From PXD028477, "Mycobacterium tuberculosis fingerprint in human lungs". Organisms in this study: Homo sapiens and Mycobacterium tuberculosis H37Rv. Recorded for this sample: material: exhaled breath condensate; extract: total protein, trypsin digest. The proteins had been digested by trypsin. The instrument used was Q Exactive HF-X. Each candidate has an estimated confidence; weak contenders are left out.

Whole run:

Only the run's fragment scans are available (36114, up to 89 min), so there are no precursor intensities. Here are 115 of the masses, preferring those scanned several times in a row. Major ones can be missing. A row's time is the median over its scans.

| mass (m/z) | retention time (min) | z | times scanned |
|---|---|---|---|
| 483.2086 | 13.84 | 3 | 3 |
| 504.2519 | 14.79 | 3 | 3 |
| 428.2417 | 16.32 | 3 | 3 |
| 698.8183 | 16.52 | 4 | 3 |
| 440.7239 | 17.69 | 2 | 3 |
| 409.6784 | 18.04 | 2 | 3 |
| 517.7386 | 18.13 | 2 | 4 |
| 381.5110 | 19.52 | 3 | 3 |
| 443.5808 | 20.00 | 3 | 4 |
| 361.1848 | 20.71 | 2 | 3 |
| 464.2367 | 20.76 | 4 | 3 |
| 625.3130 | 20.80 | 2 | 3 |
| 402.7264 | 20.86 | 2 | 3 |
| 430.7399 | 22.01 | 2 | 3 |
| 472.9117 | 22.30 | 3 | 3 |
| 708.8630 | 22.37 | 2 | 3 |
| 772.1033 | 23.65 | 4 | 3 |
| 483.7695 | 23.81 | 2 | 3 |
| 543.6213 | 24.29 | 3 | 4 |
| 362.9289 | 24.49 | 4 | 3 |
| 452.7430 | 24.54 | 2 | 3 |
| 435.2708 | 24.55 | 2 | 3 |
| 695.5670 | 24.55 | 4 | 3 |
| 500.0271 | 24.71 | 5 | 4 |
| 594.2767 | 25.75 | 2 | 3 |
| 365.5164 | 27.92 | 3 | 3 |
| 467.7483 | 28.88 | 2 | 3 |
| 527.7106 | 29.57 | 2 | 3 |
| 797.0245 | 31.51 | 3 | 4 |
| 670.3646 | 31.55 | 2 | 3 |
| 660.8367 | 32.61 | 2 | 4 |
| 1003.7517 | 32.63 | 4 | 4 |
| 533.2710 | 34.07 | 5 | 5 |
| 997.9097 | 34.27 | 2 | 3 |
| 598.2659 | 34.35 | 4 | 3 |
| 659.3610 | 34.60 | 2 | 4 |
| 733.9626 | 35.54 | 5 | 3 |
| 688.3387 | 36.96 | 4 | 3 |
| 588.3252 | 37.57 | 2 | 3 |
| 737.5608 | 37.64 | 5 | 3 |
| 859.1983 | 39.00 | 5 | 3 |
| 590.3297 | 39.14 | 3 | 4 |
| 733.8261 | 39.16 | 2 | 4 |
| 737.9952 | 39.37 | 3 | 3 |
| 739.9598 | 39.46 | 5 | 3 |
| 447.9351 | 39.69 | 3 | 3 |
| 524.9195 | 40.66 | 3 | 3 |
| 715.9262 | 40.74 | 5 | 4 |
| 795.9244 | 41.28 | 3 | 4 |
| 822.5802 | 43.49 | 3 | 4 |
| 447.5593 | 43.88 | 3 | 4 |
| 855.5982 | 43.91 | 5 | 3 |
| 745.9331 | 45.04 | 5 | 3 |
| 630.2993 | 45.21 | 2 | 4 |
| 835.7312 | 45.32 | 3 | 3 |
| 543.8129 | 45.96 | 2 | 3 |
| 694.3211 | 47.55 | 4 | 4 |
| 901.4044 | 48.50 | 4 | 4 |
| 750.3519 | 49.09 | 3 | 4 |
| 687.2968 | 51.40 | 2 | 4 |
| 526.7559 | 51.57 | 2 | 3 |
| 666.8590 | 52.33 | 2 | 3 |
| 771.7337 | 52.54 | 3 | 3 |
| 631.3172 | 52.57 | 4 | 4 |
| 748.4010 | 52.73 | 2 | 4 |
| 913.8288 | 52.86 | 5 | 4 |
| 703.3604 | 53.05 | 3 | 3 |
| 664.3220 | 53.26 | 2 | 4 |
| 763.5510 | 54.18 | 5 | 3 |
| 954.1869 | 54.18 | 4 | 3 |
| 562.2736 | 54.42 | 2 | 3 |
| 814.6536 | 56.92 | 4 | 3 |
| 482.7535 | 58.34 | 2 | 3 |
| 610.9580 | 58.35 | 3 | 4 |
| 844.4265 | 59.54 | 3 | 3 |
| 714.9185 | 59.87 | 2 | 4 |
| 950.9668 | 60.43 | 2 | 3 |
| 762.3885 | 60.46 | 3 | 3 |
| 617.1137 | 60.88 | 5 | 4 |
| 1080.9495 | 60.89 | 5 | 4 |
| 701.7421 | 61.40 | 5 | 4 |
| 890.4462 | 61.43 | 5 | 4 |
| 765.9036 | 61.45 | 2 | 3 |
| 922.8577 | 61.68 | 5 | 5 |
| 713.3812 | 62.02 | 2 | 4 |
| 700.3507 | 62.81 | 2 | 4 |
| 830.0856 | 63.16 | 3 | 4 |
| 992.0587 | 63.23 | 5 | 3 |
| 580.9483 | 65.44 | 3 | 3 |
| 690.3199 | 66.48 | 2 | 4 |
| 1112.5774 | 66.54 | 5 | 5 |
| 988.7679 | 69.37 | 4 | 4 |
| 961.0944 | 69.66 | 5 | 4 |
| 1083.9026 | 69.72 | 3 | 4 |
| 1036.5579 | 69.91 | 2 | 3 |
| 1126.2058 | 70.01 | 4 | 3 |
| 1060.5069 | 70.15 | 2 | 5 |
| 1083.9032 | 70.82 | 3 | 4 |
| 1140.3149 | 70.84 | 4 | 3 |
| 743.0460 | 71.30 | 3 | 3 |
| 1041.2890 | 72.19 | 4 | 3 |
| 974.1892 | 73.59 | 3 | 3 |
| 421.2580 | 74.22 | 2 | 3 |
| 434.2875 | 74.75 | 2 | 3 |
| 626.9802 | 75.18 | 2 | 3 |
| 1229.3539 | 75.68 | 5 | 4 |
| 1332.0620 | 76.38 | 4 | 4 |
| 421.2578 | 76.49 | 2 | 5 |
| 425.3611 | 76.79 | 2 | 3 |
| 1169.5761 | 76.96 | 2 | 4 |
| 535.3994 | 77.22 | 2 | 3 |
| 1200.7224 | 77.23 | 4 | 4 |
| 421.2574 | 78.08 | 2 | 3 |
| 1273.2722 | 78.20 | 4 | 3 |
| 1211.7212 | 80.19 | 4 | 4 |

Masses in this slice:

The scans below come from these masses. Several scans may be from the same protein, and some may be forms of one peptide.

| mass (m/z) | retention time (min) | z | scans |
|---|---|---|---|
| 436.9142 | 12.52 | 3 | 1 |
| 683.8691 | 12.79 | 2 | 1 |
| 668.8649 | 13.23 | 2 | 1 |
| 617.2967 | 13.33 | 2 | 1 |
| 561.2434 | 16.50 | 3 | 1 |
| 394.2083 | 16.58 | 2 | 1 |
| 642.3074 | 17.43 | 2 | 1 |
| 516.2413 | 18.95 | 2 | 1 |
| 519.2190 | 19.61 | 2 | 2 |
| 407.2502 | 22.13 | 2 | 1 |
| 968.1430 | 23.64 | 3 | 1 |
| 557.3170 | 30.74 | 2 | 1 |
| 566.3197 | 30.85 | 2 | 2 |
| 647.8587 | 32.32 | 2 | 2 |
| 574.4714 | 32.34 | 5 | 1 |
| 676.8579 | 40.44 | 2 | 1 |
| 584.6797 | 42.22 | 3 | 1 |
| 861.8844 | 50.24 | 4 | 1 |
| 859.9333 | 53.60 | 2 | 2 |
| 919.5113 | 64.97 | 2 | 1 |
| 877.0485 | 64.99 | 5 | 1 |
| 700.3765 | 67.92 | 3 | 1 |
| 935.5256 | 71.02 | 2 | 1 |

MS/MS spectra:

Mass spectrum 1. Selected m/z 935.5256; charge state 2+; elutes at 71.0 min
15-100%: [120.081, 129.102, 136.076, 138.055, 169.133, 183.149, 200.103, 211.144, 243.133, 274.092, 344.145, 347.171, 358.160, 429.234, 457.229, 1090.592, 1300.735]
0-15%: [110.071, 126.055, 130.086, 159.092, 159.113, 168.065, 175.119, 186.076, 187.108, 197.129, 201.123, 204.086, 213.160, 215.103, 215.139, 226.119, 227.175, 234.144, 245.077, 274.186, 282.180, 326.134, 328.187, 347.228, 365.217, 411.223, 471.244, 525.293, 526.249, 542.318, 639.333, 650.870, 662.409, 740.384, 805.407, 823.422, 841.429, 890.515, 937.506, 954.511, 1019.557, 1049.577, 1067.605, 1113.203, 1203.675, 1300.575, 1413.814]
Best candidate: LEDVLPLAEDITTILSK (prob. 0.99)
Fragment matches: 234.144 is y2; 347.228 is y3; 662.409 is y6; 890.515 is y8; 1019.557 is y9; 1090.592 is y10; 1203.675 is y11; 1300.735 is y12; 650.870 is y12^2+; 1413.814 is y13; 243.133 is b2; 358.160 is b3; 457.229 is b4; 129.102 is y1-18; 130.086 is y1-17; 215.139 is a2; 429.234 is a4; 282.180 is int. PLA; 326.134 is int. EDV-18; 328.187 is int. DVL; 344.145 is int. EDV; 411.223 is int. PLAE; 526.249 is int. PLAED; 639.333 is int. PLAEDI

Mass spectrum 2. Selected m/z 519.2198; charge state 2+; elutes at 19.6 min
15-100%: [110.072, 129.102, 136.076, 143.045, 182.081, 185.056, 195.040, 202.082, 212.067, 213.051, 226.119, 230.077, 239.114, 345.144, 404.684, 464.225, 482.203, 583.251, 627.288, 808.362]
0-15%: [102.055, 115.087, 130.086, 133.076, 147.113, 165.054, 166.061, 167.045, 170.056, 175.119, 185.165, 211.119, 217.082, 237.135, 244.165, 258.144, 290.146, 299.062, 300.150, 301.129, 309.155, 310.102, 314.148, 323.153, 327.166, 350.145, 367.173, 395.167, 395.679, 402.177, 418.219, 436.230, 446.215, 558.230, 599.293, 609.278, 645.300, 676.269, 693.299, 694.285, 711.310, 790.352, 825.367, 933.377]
Best candidate: DNPQTHYY (prob. 0.99)
Fragment matches: 182.081 is y1; 345.144 is y2; 482.203 is y3; 583.251 is y4; 711.310 is y5; 808.362 is y6; 404.684 is y6^2+; 230.077 is b2; 693.299 is b6; 694.285 is y5-17; 790.352 is y6-18; 395.679 is y6-18^2+; 212.067 is b2-18; 213.051 is b2-17; 310.102 is b3-17; 676.269 is b6-17; 202.082 is a2; 211.119 is int. TH-28; 226.119 is int. PQ; 239.114 is int. TH; 301.129 is int. HY; 309.155 is int. PQT-18; 327.166 is int. PQT; 367.173 is int. QTH; 402.177 is int. THY; 464.225 is int. PQTH; 627.288 is int. PQTHY; 110.072 is immonium H; 136.076 is immonium Y

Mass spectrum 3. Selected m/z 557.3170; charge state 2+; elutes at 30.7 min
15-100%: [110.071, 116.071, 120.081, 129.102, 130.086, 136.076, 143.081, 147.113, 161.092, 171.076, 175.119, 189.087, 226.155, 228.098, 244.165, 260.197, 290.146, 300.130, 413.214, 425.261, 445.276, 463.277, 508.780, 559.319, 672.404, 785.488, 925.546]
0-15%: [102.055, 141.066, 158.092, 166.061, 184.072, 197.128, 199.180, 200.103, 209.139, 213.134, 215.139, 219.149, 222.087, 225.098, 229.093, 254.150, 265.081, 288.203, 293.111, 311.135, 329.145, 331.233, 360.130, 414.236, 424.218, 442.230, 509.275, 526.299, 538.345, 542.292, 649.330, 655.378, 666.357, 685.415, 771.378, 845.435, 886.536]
Best candidate: STGT(-h2o)LLNNAIK (prob. 0.80); something else (prob. 0.20)
Fragment matches: 147.113 is y1; 260.197 is y2; 331.233 is y3; 445.276 is y4; 559.319 is y5; 672.404 is y6; 785.488 is y7; 925.546 is y9; 463.277 is y9^2+; 189.087 is b2; 329.145 is b4; 442.230 is b5; 129.102 is y1-18; 130.086 is y1-17; 542.292 is y5-17; 655.378 is y6-17; 171.076 is b2-18; 228.098 is b3-18; 311.135 is b4-18; 424.218 is b5-18; 161.092 is a2; 414.236 is a5; 141.066 is int. GT(-h2o); 197.128 is int. T(-h2o)L; 229.093 is int. NN; 254.150 is int. GT(-h2o)L; 300.130 is int. NNA; 413.214 is int. LNNA

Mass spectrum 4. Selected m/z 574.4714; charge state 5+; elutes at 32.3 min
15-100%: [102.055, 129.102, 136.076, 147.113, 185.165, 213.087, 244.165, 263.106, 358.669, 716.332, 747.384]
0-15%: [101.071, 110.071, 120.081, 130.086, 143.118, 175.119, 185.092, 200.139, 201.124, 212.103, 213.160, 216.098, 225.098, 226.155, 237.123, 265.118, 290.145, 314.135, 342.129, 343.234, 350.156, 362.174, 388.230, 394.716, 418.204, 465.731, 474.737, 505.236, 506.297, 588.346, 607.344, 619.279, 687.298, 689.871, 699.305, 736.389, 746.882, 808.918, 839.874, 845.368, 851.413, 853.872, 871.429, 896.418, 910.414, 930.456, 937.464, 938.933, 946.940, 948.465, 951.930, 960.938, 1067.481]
Best candidate: NSSLC(cam)ALC(cam)IGSEKGTGKEC(cam)VPNSNER via the M+1 peak (prob. 0.85); something else (prob. 0.15)
Fragment matches: 175.119 is y1; 418.204 is y3; 505.236 is y4; 619.279 is y5; 716.332 is y6; 358.669 is y6^2+; 896.418 is y16^2+; 946.940 is b18^2+; 699.305 is y6-17; 350.156 is y6-17^2+; 1067.481 is b20-18^2+; 102.055 is immonium E

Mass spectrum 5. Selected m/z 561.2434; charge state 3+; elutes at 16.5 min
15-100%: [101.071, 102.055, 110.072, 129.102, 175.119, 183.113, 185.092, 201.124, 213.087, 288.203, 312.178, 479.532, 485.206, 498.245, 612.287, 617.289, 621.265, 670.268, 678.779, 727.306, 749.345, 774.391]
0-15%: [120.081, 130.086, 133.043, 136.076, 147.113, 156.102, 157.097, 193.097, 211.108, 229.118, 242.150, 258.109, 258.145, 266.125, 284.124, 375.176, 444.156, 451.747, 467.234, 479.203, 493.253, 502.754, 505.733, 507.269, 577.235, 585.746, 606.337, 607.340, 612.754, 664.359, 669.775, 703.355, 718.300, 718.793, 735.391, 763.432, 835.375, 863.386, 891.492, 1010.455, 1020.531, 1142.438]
Best candidate: EVPDAC(cam)FNHNGEHR (prob. 0.99)
Source protein: Thrombospondin-1 (THBS1, P07996)
Fragment matches: 175.119 is y1; 312.178 is y2; 498.245 is y4; 612.287 is y5; 749.345 is y6; 375.176 is y6^2+; 863.386 is y7; 1010.455 is y8; 505.733 is y8^2+; 585.746 is y9^2+; 678.779 is y11^2+; 727.306 is y12^2+; 485.206 is y12^3+; 229.118 is b2; 577.235 is y9-17^2+; 612.754 is y10-17^2+; 669.775 is y11-18^2+; 670.268 is y11-17^2+; 718.300 is y12-18^2+; 718.793 is y12-17^2+; 211.108 is b2-18; 102.055 is a1; 201.124 is a2; 185.092 is int. PD-28; 213.087 is int. PD; 284.124 is int. PDA; 444.156 is int. PDAC(cam); 110.072 is immonium H; 120.081 is immonium F; 133.043 is immonium C(cam)

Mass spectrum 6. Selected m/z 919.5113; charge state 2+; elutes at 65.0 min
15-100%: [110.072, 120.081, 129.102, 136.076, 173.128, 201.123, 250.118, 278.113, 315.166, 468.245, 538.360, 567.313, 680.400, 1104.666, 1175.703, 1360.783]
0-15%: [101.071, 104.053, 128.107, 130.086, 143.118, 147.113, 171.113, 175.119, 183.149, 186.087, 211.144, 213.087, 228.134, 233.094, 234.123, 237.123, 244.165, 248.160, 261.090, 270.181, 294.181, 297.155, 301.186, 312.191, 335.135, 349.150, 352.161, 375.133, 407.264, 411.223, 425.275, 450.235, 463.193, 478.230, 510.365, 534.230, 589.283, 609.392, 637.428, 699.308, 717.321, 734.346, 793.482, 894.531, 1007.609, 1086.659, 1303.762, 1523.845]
Best candidate: SINYGQAPLTLLVGYTK (prob. 0.99)
Fragment matches: 147.113 is y1; 248.160 is y2; 411.223 is y3; 468.245 is y4; 567.313 is y5; 680.400 is y6; 793.482 is y7; 894.531 is y8; 1007.609 is y9; 1104.666 is y10; 1175.703 is y11; 1303.762 is y12; 1360.783 is y13; 1523.845 is y14; 201.123 is b2; 315.166 is b3; 478.230 is b4; 734.346 is b7; 129.102 is y1-18; 130.086 is y1-17; 450.235 is y4-18; 1086.659 is y10-18; 297.155 is b3-18; 717.321 is b7-17; 173.128 is a2; 183.149 is int. PL-28; 186.087 is int. GQ; 211.144 is int. PL; 228.134 is int. IN; 250.118 is int. NY-28; 270.181 is int. LVG; 278.113 is int. NY; 294.181 is int. PLT-18; 312.191 is int. PLT; 335.135 is int. NYG; 349.150 is int. YGQ; 425.275 is int. PLTL; 463.193 is int. NYGQ; 538.360 is int. PLTLL; 637.428 is int. PLTLLV; 101.071 is immonium Q; 136.076 is immonium Y

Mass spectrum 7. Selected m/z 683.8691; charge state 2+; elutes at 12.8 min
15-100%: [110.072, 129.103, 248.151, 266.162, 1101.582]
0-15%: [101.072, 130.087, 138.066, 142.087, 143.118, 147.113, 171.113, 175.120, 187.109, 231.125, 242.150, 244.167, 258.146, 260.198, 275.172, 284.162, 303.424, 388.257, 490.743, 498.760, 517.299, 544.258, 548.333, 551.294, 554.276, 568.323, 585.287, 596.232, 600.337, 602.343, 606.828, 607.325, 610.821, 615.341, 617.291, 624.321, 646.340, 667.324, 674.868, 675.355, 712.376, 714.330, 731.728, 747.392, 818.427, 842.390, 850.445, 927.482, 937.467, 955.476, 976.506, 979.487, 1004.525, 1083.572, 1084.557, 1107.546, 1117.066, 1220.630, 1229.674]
Best candidate: HKPK(cm)ATEEQLK (prob. 0.75); something else (prob. 0.25)
Fragment matches: 147.113 is y1; 260.198 is y2; 388.257 is y3; 517.299 is y4; 646.340 is y5; 747.392 is y6; 818.427 is y7; 1004.525 is y8; 1101.582 is y9; 551.294 is y9^2+; 1229.674 is y10; 615.341 is y10^2+; 266.162 is b2; 850.445 is b7; 979.487 is b8; 1107.546 is b9; 554.276 is b9^2+; 1220.630 is b10; 610.821 is b10^2+; 129.103 is y1-18; 130.087 is y1-17; 1083.572 is y9-18; 1084.557 is y9-17; 606.828 is y10-17^2+; 248.151 is b2-18; 602.343 is b5-18; 674.868 is prec-18^2+; 675.355 is prec-17^2+; 242.150 is int. QL; 258.146 is int. K(cm)A; 284.162 is int. PK(cm); 585.287 is int. PK(cm)ATE; 714.330 is int. PK(cm)ATEE; 101.072 is immonium Q; 110.072 is immonium H; 607.325 is y10-17^2+ 13C

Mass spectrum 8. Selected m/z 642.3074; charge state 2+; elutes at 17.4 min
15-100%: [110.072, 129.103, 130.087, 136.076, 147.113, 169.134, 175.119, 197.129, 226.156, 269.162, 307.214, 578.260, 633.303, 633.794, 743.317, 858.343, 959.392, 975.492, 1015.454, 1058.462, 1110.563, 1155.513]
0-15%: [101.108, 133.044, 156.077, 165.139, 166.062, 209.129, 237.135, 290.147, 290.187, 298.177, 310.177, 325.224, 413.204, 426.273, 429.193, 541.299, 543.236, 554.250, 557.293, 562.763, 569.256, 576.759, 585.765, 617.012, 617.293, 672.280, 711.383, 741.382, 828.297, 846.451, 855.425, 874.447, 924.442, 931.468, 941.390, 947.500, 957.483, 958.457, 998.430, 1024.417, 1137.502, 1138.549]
Best candidate: KPVTDAENC(cam)HL (prob. 0.99)
Fragment matches: 269.162 is y2; 429.193 is y3; 543.236 is y4; 672.280 is y5; 743.317 is y6; 858.343 is y7; 959.392 is y8; 1058.462 is y9; 1155.513 is y10; 578.260 is y10^2+; 226.156 is b2; 325.224 is b3; 426.273 is b4; 541.299 is b5; 741.382 is b7; 855.425 is b8; 1015.454 is b9; 576.759 is b10^2+; 941.390 is y8-18; 1137.502 is y10-18; 569.256 is y10-18^2+; 209.129 is b2-17; 307.214 is b3-18; 998.430 is b9-17; 101.108 is a1; 633.303 is prec-18^2+; 633.794 is prec-17^2+; 169.134 is int. PV-28; 197.129 is int. PV; 298.177 is int. PVT; 413.204 is int. PVTD; 110.072 is immonium H; 133.044 is immonium C(cam)

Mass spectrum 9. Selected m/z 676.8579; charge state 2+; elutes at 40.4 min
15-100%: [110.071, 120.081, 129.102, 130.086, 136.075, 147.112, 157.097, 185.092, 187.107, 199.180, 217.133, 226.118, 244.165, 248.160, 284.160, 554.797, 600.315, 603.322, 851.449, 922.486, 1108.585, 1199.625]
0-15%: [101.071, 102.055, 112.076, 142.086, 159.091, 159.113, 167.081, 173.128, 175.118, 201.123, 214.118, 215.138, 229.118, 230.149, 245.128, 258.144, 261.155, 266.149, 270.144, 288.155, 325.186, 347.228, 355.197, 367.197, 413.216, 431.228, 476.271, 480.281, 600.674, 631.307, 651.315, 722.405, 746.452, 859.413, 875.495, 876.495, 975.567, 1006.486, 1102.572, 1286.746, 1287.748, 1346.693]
Best candidate: FPK(cm)AEFVEVTK (prob. 0.75); something else (prob. 0.25)
Fragment matches: 147.112 is y1; 248.160 is y2; 347.228 is y3; 476.271 is y4; 722.405 is y6; 851.449 is y7; 922.486 is y8; 1108.585 is y9; 554.797 is y9^2+; 603.322 is y10^2+; 245.128 is b2; 431.228 is b3; 631.307 is b5; 1006.486 is b8; 129.102 is y1-18; 130.086 is y1-17; 230.149 is y2-18; 413.216 is b3-18; 217.133 is a2; 355.197 is int. PK(cm)A; 102.055 is immonium E; 120.081 is immonium F

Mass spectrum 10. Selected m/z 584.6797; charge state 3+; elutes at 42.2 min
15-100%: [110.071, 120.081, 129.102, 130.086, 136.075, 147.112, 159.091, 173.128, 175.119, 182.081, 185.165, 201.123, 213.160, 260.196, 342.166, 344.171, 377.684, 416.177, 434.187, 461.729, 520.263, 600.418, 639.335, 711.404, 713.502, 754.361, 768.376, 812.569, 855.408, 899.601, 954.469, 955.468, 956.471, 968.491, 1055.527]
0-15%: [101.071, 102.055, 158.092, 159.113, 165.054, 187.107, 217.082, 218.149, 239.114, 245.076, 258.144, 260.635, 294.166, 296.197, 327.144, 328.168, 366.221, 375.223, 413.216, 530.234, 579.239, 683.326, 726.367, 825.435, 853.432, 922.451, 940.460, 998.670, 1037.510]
Best candidate: RHPEYAVSVLLRLAK (prob. 0.99)
Fragment matches: 147.112 is y1; 218.149 is y2; 600.418 is y5; 713.502 is y6; 812.569 is y7; 899.601 is y8; 998.670 is y9; 294.166 is b2; 520.263 is b4; 260.635 is b4^2+; 683.326 is b5; 342.166 is b5^2+; 754.361 is b6; 377.684 is b6^2+; 853.432 is b7; 940.460 is b8; 711.404 is b12^2+; 129.102 is y1-18; 130.086 is y1-17; 201.123 is y2-17; 187.107 is b3-18^2+; 922.451 is b8-18; 461.729 is b8-18^2+; 726.367 is a6; 825.435 is a7; 258.144 is int. AVS; 102.055 is immonium E; 110.071 is immonium H; 136.075 is immonium Y

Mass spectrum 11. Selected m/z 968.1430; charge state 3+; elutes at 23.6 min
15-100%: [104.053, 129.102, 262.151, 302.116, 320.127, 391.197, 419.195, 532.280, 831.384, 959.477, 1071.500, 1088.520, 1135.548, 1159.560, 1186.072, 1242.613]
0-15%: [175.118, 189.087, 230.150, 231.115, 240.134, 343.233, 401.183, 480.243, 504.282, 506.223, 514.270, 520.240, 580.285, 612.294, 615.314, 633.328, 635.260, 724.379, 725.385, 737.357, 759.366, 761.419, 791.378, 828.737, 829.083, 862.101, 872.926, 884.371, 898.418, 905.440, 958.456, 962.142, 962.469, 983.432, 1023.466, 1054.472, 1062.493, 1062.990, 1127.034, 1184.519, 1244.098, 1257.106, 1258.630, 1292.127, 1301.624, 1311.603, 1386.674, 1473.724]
Best candidate: TSMVITKPEGQEQSQVAEKPVEDESR (prob. 0.99)
Fragment matches: 175.118 is y1; 262.151 is y2; 391.197 is y3; 506.223 is y4; 635.260 is y5; 831.384 is y7; 959.477 is y8; 480.243 is y8^2+; 1088.520 is y9; 1159.560 is y10; 580.285 is y10^2+; 1258.630 is y11; 1386.674 is y12; 1473.724 is y13; 737.357 is y13^2+; 958.456 is y17^2+; 1071.500 is y19^2+; 1135.548 is y20^2+; 1186.072 is y21^2+; 1242.613 is y22^2+; 189.087 is b2; 320.127 is b3; 419.195 is b4; 532.280 is b5; 633.328 is b6; 761.419 is b7; 1062.493 is y19-18^2+; 1062.990 is y19-17^2+; 1127.034 is y20-17^2+; 302.116 is b3-18; 401.183 is b4-18; 514.270 is b5-18; 615.314 is b6-18; 504.282 is a5; 962.142 is prec-18^3+; 962.469 is prec-17^3+; 230.150 is int. TK; 231.115 is int. MV; 343.233 is int. ITK; 104.053 is immonium M

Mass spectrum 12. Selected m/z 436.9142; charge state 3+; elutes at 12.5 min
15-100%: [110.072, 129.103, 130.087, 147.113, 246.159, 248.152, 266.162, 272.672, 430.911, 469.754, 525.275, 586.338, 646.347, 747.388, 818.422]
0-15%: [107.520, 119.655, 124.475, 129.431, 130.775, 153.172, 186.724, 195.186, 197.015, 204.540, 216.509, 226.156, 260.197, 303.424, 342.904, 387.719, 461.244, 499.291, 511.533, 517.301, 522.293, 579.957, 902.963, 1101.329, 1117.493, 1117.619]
Best candidate: HKPKATEEQLK (prob. 0.99)
Fragment matches: 147.113 is y1; 260.197 is y2; 517.301 is y4; 646.347 is y5; 747.388 is y6; 818.422 is y7; 522.293 is y9^2+; 586.338 is y10^2+; 266.162 is b2; 246.159 is b4^2+; 461.244 is b8^2+; 525.275 is b9^2+; 129.103 is y1-18; 130.087 is y1-17; 499.291 is y4-18; 248.152 is b2-18; 272.672 is b5-18^2+; 387.719 is b7-18^2+; 430.911 is prec-18^3+; 226.156 is int. KP; 110.072 is immonium H

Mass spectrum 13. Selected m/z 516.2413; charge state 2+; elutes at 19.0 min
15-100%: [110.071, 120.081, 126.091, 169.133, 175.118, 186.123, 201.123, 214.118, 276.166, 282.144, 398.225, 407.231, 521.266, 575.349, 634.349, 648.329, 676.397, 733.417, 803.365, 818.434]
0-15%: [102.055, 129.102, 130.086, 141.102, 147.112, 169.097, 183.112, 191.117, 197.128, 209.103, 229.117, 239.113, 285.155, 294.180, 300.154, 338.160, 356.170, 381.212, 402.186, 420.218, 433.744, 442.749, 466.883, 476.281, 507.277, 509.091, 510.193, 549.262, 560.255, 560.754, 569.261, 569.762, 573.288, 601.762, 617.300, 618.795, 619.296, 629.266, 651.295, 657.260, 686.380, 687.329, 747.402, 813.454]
Best candidate: DLGEEH(cam)FK (prob. 0.40); DLGEE(cam)HFK (prob. 0.05); something else (prob. 0.55)
The doubt is over which residue is modified.
Fragment matches (best match): 147.112 is y1; 294.180 is y2; 617.300 is y4; 803.365 is y6; 402.186 is y6^2+; 229.117 is b2; 129.102 is y1-18; 130.086 is y1-17; 201.123 is a2; 282.144 is int. LGE-18; 300.154 is int. LGE; 510.193 is int. GEEH(cam); 102.055 is immonium E; 110.071 is immonium H; 120.081 is immonium F

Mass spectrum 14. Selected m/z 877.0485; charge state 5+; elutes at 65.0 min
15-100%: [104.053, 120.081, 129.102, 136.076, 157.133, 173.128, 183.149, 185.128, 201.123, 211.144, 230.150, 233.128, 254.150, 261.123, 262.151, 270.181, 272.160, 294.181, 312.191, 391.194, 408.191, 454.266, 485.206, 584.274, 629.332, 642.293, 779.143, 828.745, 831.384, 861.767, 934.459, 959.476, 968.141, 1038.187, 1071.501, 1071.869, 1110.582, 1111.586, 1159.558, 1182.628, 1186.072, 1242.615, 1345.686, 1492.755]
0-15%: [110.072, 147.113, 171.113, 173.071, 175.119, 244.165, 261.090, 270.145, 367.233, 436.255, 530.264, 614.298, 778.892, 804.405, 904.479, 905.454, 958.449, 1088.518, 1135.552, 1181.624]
Against scan 11, this peptide measures about 1478.80 Da heavier. Shared peaks include scan 11's y8, y9, y10, y17^2+, y19^2+, y20^2+, y21^2+ and y22^2+.
Best candidate: ALSLSLSYSFVTPLTSMVITKPEGQEQSQVAEKPVEDESR (prob. 0.99)
Fragment matches: 175.119 is y1; 262.151 is y2; 391.194 is y3; 831.384 is y7; 959.476 is y8; 1088.518 is y9; 1159.558 is y10; 958.449 is y17^2+; 1071.501 is y19^2+; 1135.552 is y20^2+; 1186.072 is y21^2+; 1242.615 is y22^2+; 828.745 is y22^3+; 861.767 is y23^3+; 905.454 is y24^3+; 934.459 is y25^3+; 968.141 is y26^3+; 1038.187 is y28^3+; 1071.869 is y29^3+; 185.128 is b2; 272.160 is b3; 254.150 is b3-18; 367.233 is b4-18; 454.266 is b5-18; 904.479 is b9-18; 157.133 is a2; 244.165 is a3; 171.113 is int. VA; 173.128 is int. LS-28; 183.149 is int. PL-28; 201.123 is int. LS; 211.144 is int. PL; 230.150 is int. TK; 294.181 is int. TPL-18; 312.191 is int. TPL; 485.206 is int. SYSF; 530.264 is int. PLTSM; 629.332 is int. PLTSMV; 104.053 is immonium M; 120.081 is immonium F; 136.076 is immonium Y

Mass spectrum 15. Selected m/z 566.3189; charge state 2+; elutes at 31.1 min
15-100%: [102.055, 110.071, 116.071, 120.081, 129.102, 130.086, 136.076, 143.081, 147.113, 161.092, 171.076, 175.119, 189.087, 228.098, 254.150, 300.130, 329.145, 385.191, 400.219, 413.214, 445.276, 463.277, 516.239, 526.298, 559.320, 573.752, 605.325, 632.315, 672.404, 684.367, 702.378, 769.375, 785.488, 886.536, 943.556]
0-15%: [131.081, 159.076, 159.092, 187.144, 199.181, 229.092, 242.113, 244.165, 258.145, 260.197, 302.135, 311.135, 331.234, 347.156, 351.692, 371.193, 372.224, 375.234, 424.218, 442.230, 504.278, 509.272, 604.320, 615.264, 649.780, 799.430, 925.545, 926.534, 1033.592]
Best candidate: STGTLLNNAIK (prob. 0.90)
Fragment matches: 147.113 is y1; 260.197 is y2; 331.234 is y3; 445.276 is y4; 559.320 is y5; 672.404 is y6; 785.488 is y7; 886.536 is y8; 943.556 is y9; 189.087 is b2; 347.156 is b4; 129.102 is y1-18; 130.086 is y1-17; 925.545 is y9-18; 926.534 is y9-17; 463.277 is y9-18^2+; 171.076 is b2-18; 228.098 is b3-18; 329.145 is b4-18; 442.230 is b5-18; 161.092 is a2; 131.081 is int. TG-28; 159.076 is int. TG; 229.092 is int. NN; 300.130 is int. NNA; 413.214 is int. LNNA
Apparently also in the isolation window: NRDFVHFDDTSEPPTETVR (4+, m/z 566.27): 175.119 is y1; 375.234 is y3; 504.278 is y4; 605.325 is y5; 632.315 is b5; 702.378 is y6; 769.375 is b6; 799.430 is y7

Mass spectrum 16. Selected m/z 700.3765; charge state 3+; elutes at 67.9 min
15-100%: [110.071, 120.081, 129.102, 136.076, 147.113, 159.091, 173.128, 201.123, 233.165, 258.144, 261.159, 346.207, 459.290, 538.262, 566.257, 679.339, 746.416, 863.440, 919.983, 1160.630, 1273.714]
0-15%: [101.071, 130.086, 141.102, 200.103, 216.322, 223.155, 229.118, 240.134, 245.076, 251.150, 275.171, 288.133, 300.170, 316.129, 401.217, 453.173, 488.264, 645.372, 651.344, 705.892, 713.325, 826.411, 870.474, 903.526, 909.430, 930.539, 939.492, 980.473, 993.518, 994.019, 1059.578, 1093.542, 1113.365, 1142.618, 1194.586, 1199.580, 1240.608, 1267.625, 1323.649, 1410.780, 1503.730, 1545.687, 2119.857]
Best candidate: IFIDEAHITEALTWLAQK (prob. 0.99)
Fragment matches: 147.113 is y1; 275.171 is y2; 346.207 is y3; 459.290 is y4; 645.372 is y5; 746.416 is y6; 930.539 is y8; 1059.578 is y9; 1160.630 is y10; 1273.714 is y11; 1410.780 is y12; 705.892 is y12^2+; 863.440 is y15^2+; 919.983 is y16^2+; 993.518 is y17^2+; 261.159 is b2; 826.411 is b7; 939.492 is b8; 1240.608 is b11; 129.102 is y1-18; 130.086 is y1-17; 258.144 is y2-17; 1142.618 is y10-18; 233.165 is a2; 200.103 is int. AQ; 201.123 is int. ID-28; 223.155 is int. HI-28; 229.118 is int. ID; 245.076 is int. DE; 251.150 is int. HI; 288.133 is int. TW; 300.170 is int. WL; 401.217 is int. LTW; 453.173 is int. DEAH; 101.071 is immonium Q; 110.071 is immonium H; 120.081 is immonium F; 159.091 is immonium W; 994.019 is y17^2+ 13C

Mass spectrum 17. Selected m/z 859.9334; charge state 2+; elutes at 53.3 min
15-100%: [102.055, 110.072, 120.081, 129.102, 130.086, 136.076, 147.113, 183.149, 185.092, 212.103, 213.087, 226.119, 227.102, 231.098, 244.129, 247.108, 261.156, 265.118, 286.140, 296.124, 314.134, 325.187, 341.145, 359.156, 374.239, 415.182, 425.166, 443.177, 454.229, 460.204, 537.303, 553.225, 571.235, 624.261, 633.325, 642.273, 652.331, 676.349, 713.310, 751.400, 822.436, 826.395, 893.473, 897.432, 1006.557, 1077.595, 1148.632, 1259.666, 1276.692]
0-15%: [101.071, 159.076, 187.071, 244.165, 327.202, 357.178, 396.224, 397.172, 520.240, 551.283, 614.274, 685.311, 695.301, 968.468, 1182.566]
Best candidate: PDTEQAALAAVDYINK (prob. 0.99)
Fragment matches: 147.113 is y1; 261.156 is y2; 374.239 is y3; 537.303 is y4; 652.331 is y5; 751.400 is y6; 822.436 is y7; 893.473 is y8; 1006.557 is y9; 1077.595 is y10; 1148.632 is y11; 1276.692 is y12; 213.087 is b2; 314.134 is b3; 443.177 is b4; 571.235 is b5; 642.273 is b6; 713.310 is b7; 826.395 is b8; 897.432 is b9; 968.468 is b10; 1182.566 is b12; 129.102 is y1-18; 130.086 is y1-17; 244.129 is y2-17; 1259.666 is y12-17; 296.124 is b3-18; 425.166 is b4-18; 553.225 is b5-18; 624.261 is b6-18; 695.301 is b7-18; 185.092 is a2; 286.140 is a3; 415.182 is a4; 614.274 is a6; 685.311 is a7; 231.098 is int. TE; 327.202 is int. AALA; 341.145 is int. TEQ-18; 357.178 is int. AAVD; 359.156 is int. TEQ; 101.071 is immonium Q; 102.055 is immonium E; 136.076 is immonium Y

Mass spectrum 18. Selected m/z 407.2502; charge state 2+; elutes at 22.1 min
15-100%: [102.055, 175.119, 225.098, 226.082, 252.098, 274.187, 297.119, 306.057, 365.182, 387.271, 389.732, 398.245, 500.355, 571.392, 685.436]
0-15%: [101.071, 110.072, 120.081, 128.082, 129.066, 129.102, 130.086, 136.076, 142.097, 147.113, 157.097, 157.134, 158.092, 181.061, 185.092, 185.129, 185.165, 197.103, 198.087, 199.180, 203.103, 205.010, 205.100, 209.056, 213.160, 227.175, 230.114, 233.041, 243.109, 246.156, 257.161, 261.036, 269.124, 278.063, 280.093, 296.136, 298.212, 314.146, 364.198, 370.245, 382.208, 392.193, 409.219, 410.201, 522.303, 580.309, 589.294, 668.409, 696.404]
Best candidate: QNALLVR (prob. 0.50); QNALIVR (prob. 0.50)
I/L variants: identical fragment masses.
Source protein: Albumin (ALB, P02768)
Fragment matches (best match): 175.119 is y1; 274.187 is y2; 387.271 is y3; 500.355 is y4; 571.392 is y5; 685.436 is y6; 243.109 is b2; 314.146 is b3; 158.092 is y1-17; 257.161 is y2-17; 370.245 is y3-17; 668.409 is y6-17; 225.098 is b2-18; 226.082 is b2-17; 296.136 is b3-18; 297.119 is b3-17; 409.219 is b4-18; 410.201 is b4-17; 522.303 is b5-18; 101.071 is a1; 398.245 is prec-18^2+; 157.134 is int. AL-28; 185.129 is int. AL; 185.165 is int. LV-28; 199.180 is int. LL-28; 213.160 is int. LV; 227.175 is int. LL; 298.212 is int. ALL

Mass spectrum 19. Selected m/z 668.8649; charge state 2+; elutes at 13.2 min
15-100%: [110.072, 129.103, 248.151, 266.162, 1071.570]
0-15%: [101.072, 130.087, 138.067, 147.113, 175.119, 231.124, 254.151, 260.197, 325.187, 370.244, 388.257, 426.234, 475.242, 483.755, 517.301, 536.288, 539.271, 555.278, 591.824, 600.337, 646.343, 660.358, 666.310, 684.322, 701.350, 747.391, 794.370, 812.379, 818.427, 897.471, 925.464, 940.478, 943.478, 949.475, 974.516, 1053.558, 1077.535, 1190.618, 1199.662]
Compared with scan 12, the neutral mass is about 27.99 Da heavier. Shared peaks include scan 12's b2, y1, y2, y4, y5, y6 and y7. Moved by the same mass, divided by the ion's charge: scan 12's b8^2+ to 475.242, b9^2+ to 539.271, y9^2+ to 536.288, y10^2+ to 600.337.
Best candidate: HKPK(fo)ATEEQLK (prob. 0.90)
Fragment matches: 147.113 is y1; 260.197 is y2; 388.257 is y3; 517.301 is y4; 646.343 is y5; 747.391 is y6; 818.427 is y7; 974.516 is y8; 1071.570 is y9; 536.288 is y9^2+; 1199.662 is y10; 600.337 is y10^2+; 266.162 is b2; 949.475 is b8; 475.242 is b8^2+; 1077.535 is b9; 539.271 is b9^2+; 1190.618 is b10; 129.103 is y1-18; 130.087 is y1-17; 370.244 is y3-18; 1053.558 is y9-18; 591.824 is y10-17^2+; 248.151 is b2-18; 660.358 is prec-17^2+; 254.151 is int. PK(fo); 325.187 is int. PK(fo)A; 426.234 is int. PK(fo)AT; 555.278 is int. PK(fo)ATE; 684.322 is int. PK(fo)ATEE; 101.072 is immonium Q; 110.072 is immonium H

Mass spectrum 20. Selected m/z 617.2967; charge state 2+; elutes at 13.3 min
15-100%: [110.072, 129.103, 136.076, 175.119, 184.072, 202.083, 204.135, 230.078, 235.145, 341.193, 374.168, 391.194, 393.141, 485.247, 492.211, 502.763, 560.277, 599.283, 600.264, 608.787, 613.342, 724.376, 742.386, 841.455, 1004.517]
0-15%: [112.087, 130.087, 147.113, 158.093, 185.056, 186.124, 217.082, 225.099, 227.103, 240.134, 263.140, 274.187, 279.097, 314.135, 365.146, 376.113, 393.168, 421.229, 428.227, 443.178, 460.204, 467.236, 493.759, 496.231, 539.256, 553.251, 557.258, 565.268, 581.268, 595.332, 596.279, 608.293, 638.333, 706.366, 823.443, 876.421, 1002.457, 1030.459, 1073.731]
Best candidate: NDYVEKGSHGK (prob. 0.99)
Fragment matches: 147.113 is y1; 204.135 is y2; 341.193 is y3; 428.227 is y4; 485.247 is y5; 613.342 is y6; 742.386 is y7; 841.455 is y8; 421.229 is y8^2+; 1004.517 is y9; 502.763 is y9^2+; 560.277 is y10^2+; 230.078 is b2; 393.141 is b3; 492.211 is b4; 1030.459 is b9; 129.103 is y1-18; 130.087 is y1-17; 186.124 is y2-18; 467.236 is y5-18; 595.332 is y6-18; 724.376 is y7-18; 823.443 is y8-18; 493.759 is y9-18^2+; 376.113 is b3-17; 202.083 is a2; 365.146 is a3; 608.293 is prec-18^2+; 608.787 is prec-17^2+; 225.099 is int. SH; 235.145 is int. YV-28; 263.140 is int. YV; 279.097 is int. DY; 110.072 is immonium H; 136.076 is immonium Y

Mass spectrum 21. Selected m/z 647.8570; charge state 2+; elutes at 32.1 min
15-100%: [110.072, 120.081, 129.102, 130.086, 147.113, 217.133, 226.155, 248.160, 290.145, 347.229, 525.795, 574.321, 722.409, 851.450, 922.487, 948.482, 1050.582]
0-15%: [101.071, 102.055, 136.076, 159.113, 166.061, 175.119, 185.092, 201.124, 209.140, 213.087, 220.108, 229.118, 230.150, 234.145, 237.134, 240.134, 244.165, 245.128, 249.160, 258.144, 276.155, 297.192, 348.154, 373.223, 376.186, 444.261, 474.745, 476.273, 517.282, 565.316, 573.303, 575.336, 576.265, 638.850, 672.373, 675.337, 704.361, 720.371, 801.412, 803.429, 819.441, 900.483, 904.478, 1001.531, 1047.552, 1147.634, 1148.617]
Best candidate: FPKAEFVEVTK (prob. 0.99)
Fragment matches: 147.113 is y1; 248.160 is y2; 347.229 is y3; 476.273 is y4; 575.336 is y5; 722.409 is y6; 851.450 is y7; 922.487 is y8; 1050.582 is y9; 525.795 is y9^2+; 1147.634 is y10; 574.321 is y10^2+; 245.128 is b2; 373.223 is b3; 444.261 is b4; 573.303 is b5; 720.371 is b6; 819.441 is b7; 948.482 is b8; 474.745 is b8^2+; 1047.552 is b9; 129.102 is y1-18; 130.086 is y1-17; 230.150 is y2-18; 904.478 is y8-18; 517.282 is y9-17^2+; 565.316 is y10-18^2+; 217.133 is a2; 638.850 is prec-18^2+; 201.124 is int. VT; 226.155 is int. PK; 229.118 is int. VE; 297.192 is int. PKA; 348.154 is int. AEF; 376.186 is int. EFV; 672.373 is int. PKAEFV; 102.055 is immonium E; 120.081 is immonium F

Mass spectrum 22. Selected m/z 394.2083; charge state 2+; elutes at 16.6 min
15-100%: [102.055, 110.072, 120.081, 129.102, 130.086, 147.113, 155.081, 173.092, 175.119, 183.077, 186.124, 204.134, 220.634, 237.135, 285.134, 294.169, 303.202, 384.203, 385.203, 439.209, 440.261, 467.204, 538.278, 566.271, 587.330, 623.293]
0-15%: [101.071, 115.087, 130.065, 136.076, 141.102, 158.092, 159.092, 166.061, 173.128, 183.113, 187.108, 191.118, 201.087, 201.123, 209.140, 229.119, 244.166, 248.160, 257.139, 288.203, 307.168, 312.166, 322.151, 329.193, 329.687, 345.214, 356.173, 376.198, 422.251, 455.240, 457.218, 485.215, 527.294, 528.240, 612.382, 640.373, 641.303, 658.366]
Best candidate: EAFHVGK (prob. 0.99)
Fragment matches: 147.113 is y1; 204.134 is y2; 303.202 is y3; 440.261 is y4; 220.634 is y4^2+; 587.330 is y5; 294.169 is y5^2+; 658.366 is y6; 329.687 is y6^2+; 201.087 is b2; 485.215 is b4; 641.303 is b6; 129.102 is y1-18; 130.086 is y1-17; 186.124 is y2-18; 187.108 is y2-17; 422.251 is y4-18; 183.077 is b2-18; 467.204 is b4-18; 566.271 is b5-18; 623.293 is b6-18; 102.055 is a1; 173.092 is a2; 457.218 is a4; 385.203 is prec-18^2+; 209.140 is int. HV-28; 237.135 is int. HV; 257.139 is int. FH-28; 285.134 is int. FH; 356.173 is int. AFH; 384.203 is int. FHV; 455.240 is int. AFHV; 110.072 is immonium H; 120.081 is immonium F

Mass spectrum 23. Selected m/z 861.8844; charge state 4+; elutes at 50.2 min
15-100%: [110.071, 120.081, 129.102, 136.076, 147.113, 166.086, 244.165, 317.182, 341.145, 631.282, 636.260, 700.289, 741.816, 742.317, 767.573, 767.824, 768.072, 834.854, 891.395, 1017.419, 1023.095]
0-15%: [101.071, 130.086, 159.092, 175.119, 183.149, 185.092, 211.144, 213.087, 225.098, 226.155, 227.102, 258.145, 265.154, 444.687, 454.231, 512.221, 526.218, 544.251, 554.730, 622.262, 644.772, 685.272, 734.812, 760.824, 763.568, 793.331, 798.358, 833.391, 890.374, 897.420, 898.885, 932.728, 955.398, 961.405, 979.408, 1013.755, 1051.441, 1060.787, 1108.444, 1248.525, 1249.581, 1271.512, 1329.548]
Best candidate: YKDHSPC(cam)YGYQWLSEEHQDAYHSANLVF (prob. 0.90)
Fragment matches: 166.086 is y1; 265.154 is y2; 544.251 is b4; 631.282 is b5; 444.687 is b7^2+; 526.218 is b8^2+; 1108.444 is b9; 554.730 is b9^2+; 1271.512 is b10; 636.260 is b10^2+; 700.289 is b11^2+; 793.331 is b12^2+; 1329.548 is b21^2+; 961.405 is b23^3+; 1023.095 is b25^3+; 1060.787 is b26^3+; 185.092 is int. SP; 225.098 is int. HS; 101.071 is immonium Q; 110.071 is immonium H; 120.081 is immonium F; 136.076 is immonium Y; 159.092 is immonium W

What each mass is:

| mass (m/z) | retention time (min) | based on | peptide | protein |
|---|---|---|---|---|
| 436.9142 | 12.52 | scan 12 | HKPKATEEQLK | - |
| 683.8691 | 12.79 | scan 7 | HKPK(cm)ATEEQLK (uncertain) | - |
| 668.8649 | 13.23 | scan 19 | HKPK(fo)ATEEQLK | - |
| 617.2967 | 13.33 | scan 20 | NDYVEKGSHGK | - |
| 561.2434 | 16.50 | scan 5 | EVPDAC(cam)FNHNGEHR | THBS1 |
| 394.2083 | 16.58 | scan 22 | EAFHVGK | - |
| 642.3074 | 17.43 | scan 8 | KPVTDAENC(cam)HL | - |
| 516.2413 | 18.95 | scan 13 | DLGEEH(cam)FK (only a guess) | - |
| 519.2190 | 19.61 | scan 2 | DNPQTHYY | - |
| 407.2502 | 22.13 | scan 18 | QNALLVR (I or L uncertain) | ALB |
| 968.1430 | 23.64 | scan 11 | TSMVITKPEGQEQSQVAEKPVEDESR | - |
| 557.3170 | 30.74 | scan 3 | STGT(-h2o)LLNNAIK (uncertain) | - |
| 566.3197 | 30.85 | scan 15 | STGTLLNNAIK | - |
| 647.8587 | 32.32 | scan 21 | FPKAEFVEVTK | - |
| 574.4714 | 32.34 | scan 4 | NSSLC(cam)ALC(cam)IGSEKGTGKEC(cam)VPNSNER via the M+1 peak | - |
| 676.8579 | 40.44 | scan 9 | FPK(cm)AEFVEVTK (uncertain) | - |
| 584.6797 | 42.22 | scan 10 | RHPEYAVSVLLRLAK | - |
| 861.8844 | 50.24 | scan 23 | YKDHSPC(cam)YGYQWLSEEHQDAYHSANLVF | - |
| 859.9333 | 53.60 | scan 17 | PDTEQAALAAVDYINK | - |
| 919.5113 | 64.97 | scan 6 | SINYGQAPLTLLVGYTK | - |
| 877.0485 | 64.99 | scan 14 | ALSLSLSYSFVTPLTSMVITKPEGQEQSQVAEKPVEDESR | - |
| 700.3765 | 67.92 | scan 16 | IFIDEAHITEALTWLAQK | - |
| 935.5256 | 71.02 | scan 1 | LEDVLPLAEDITTILSK | - |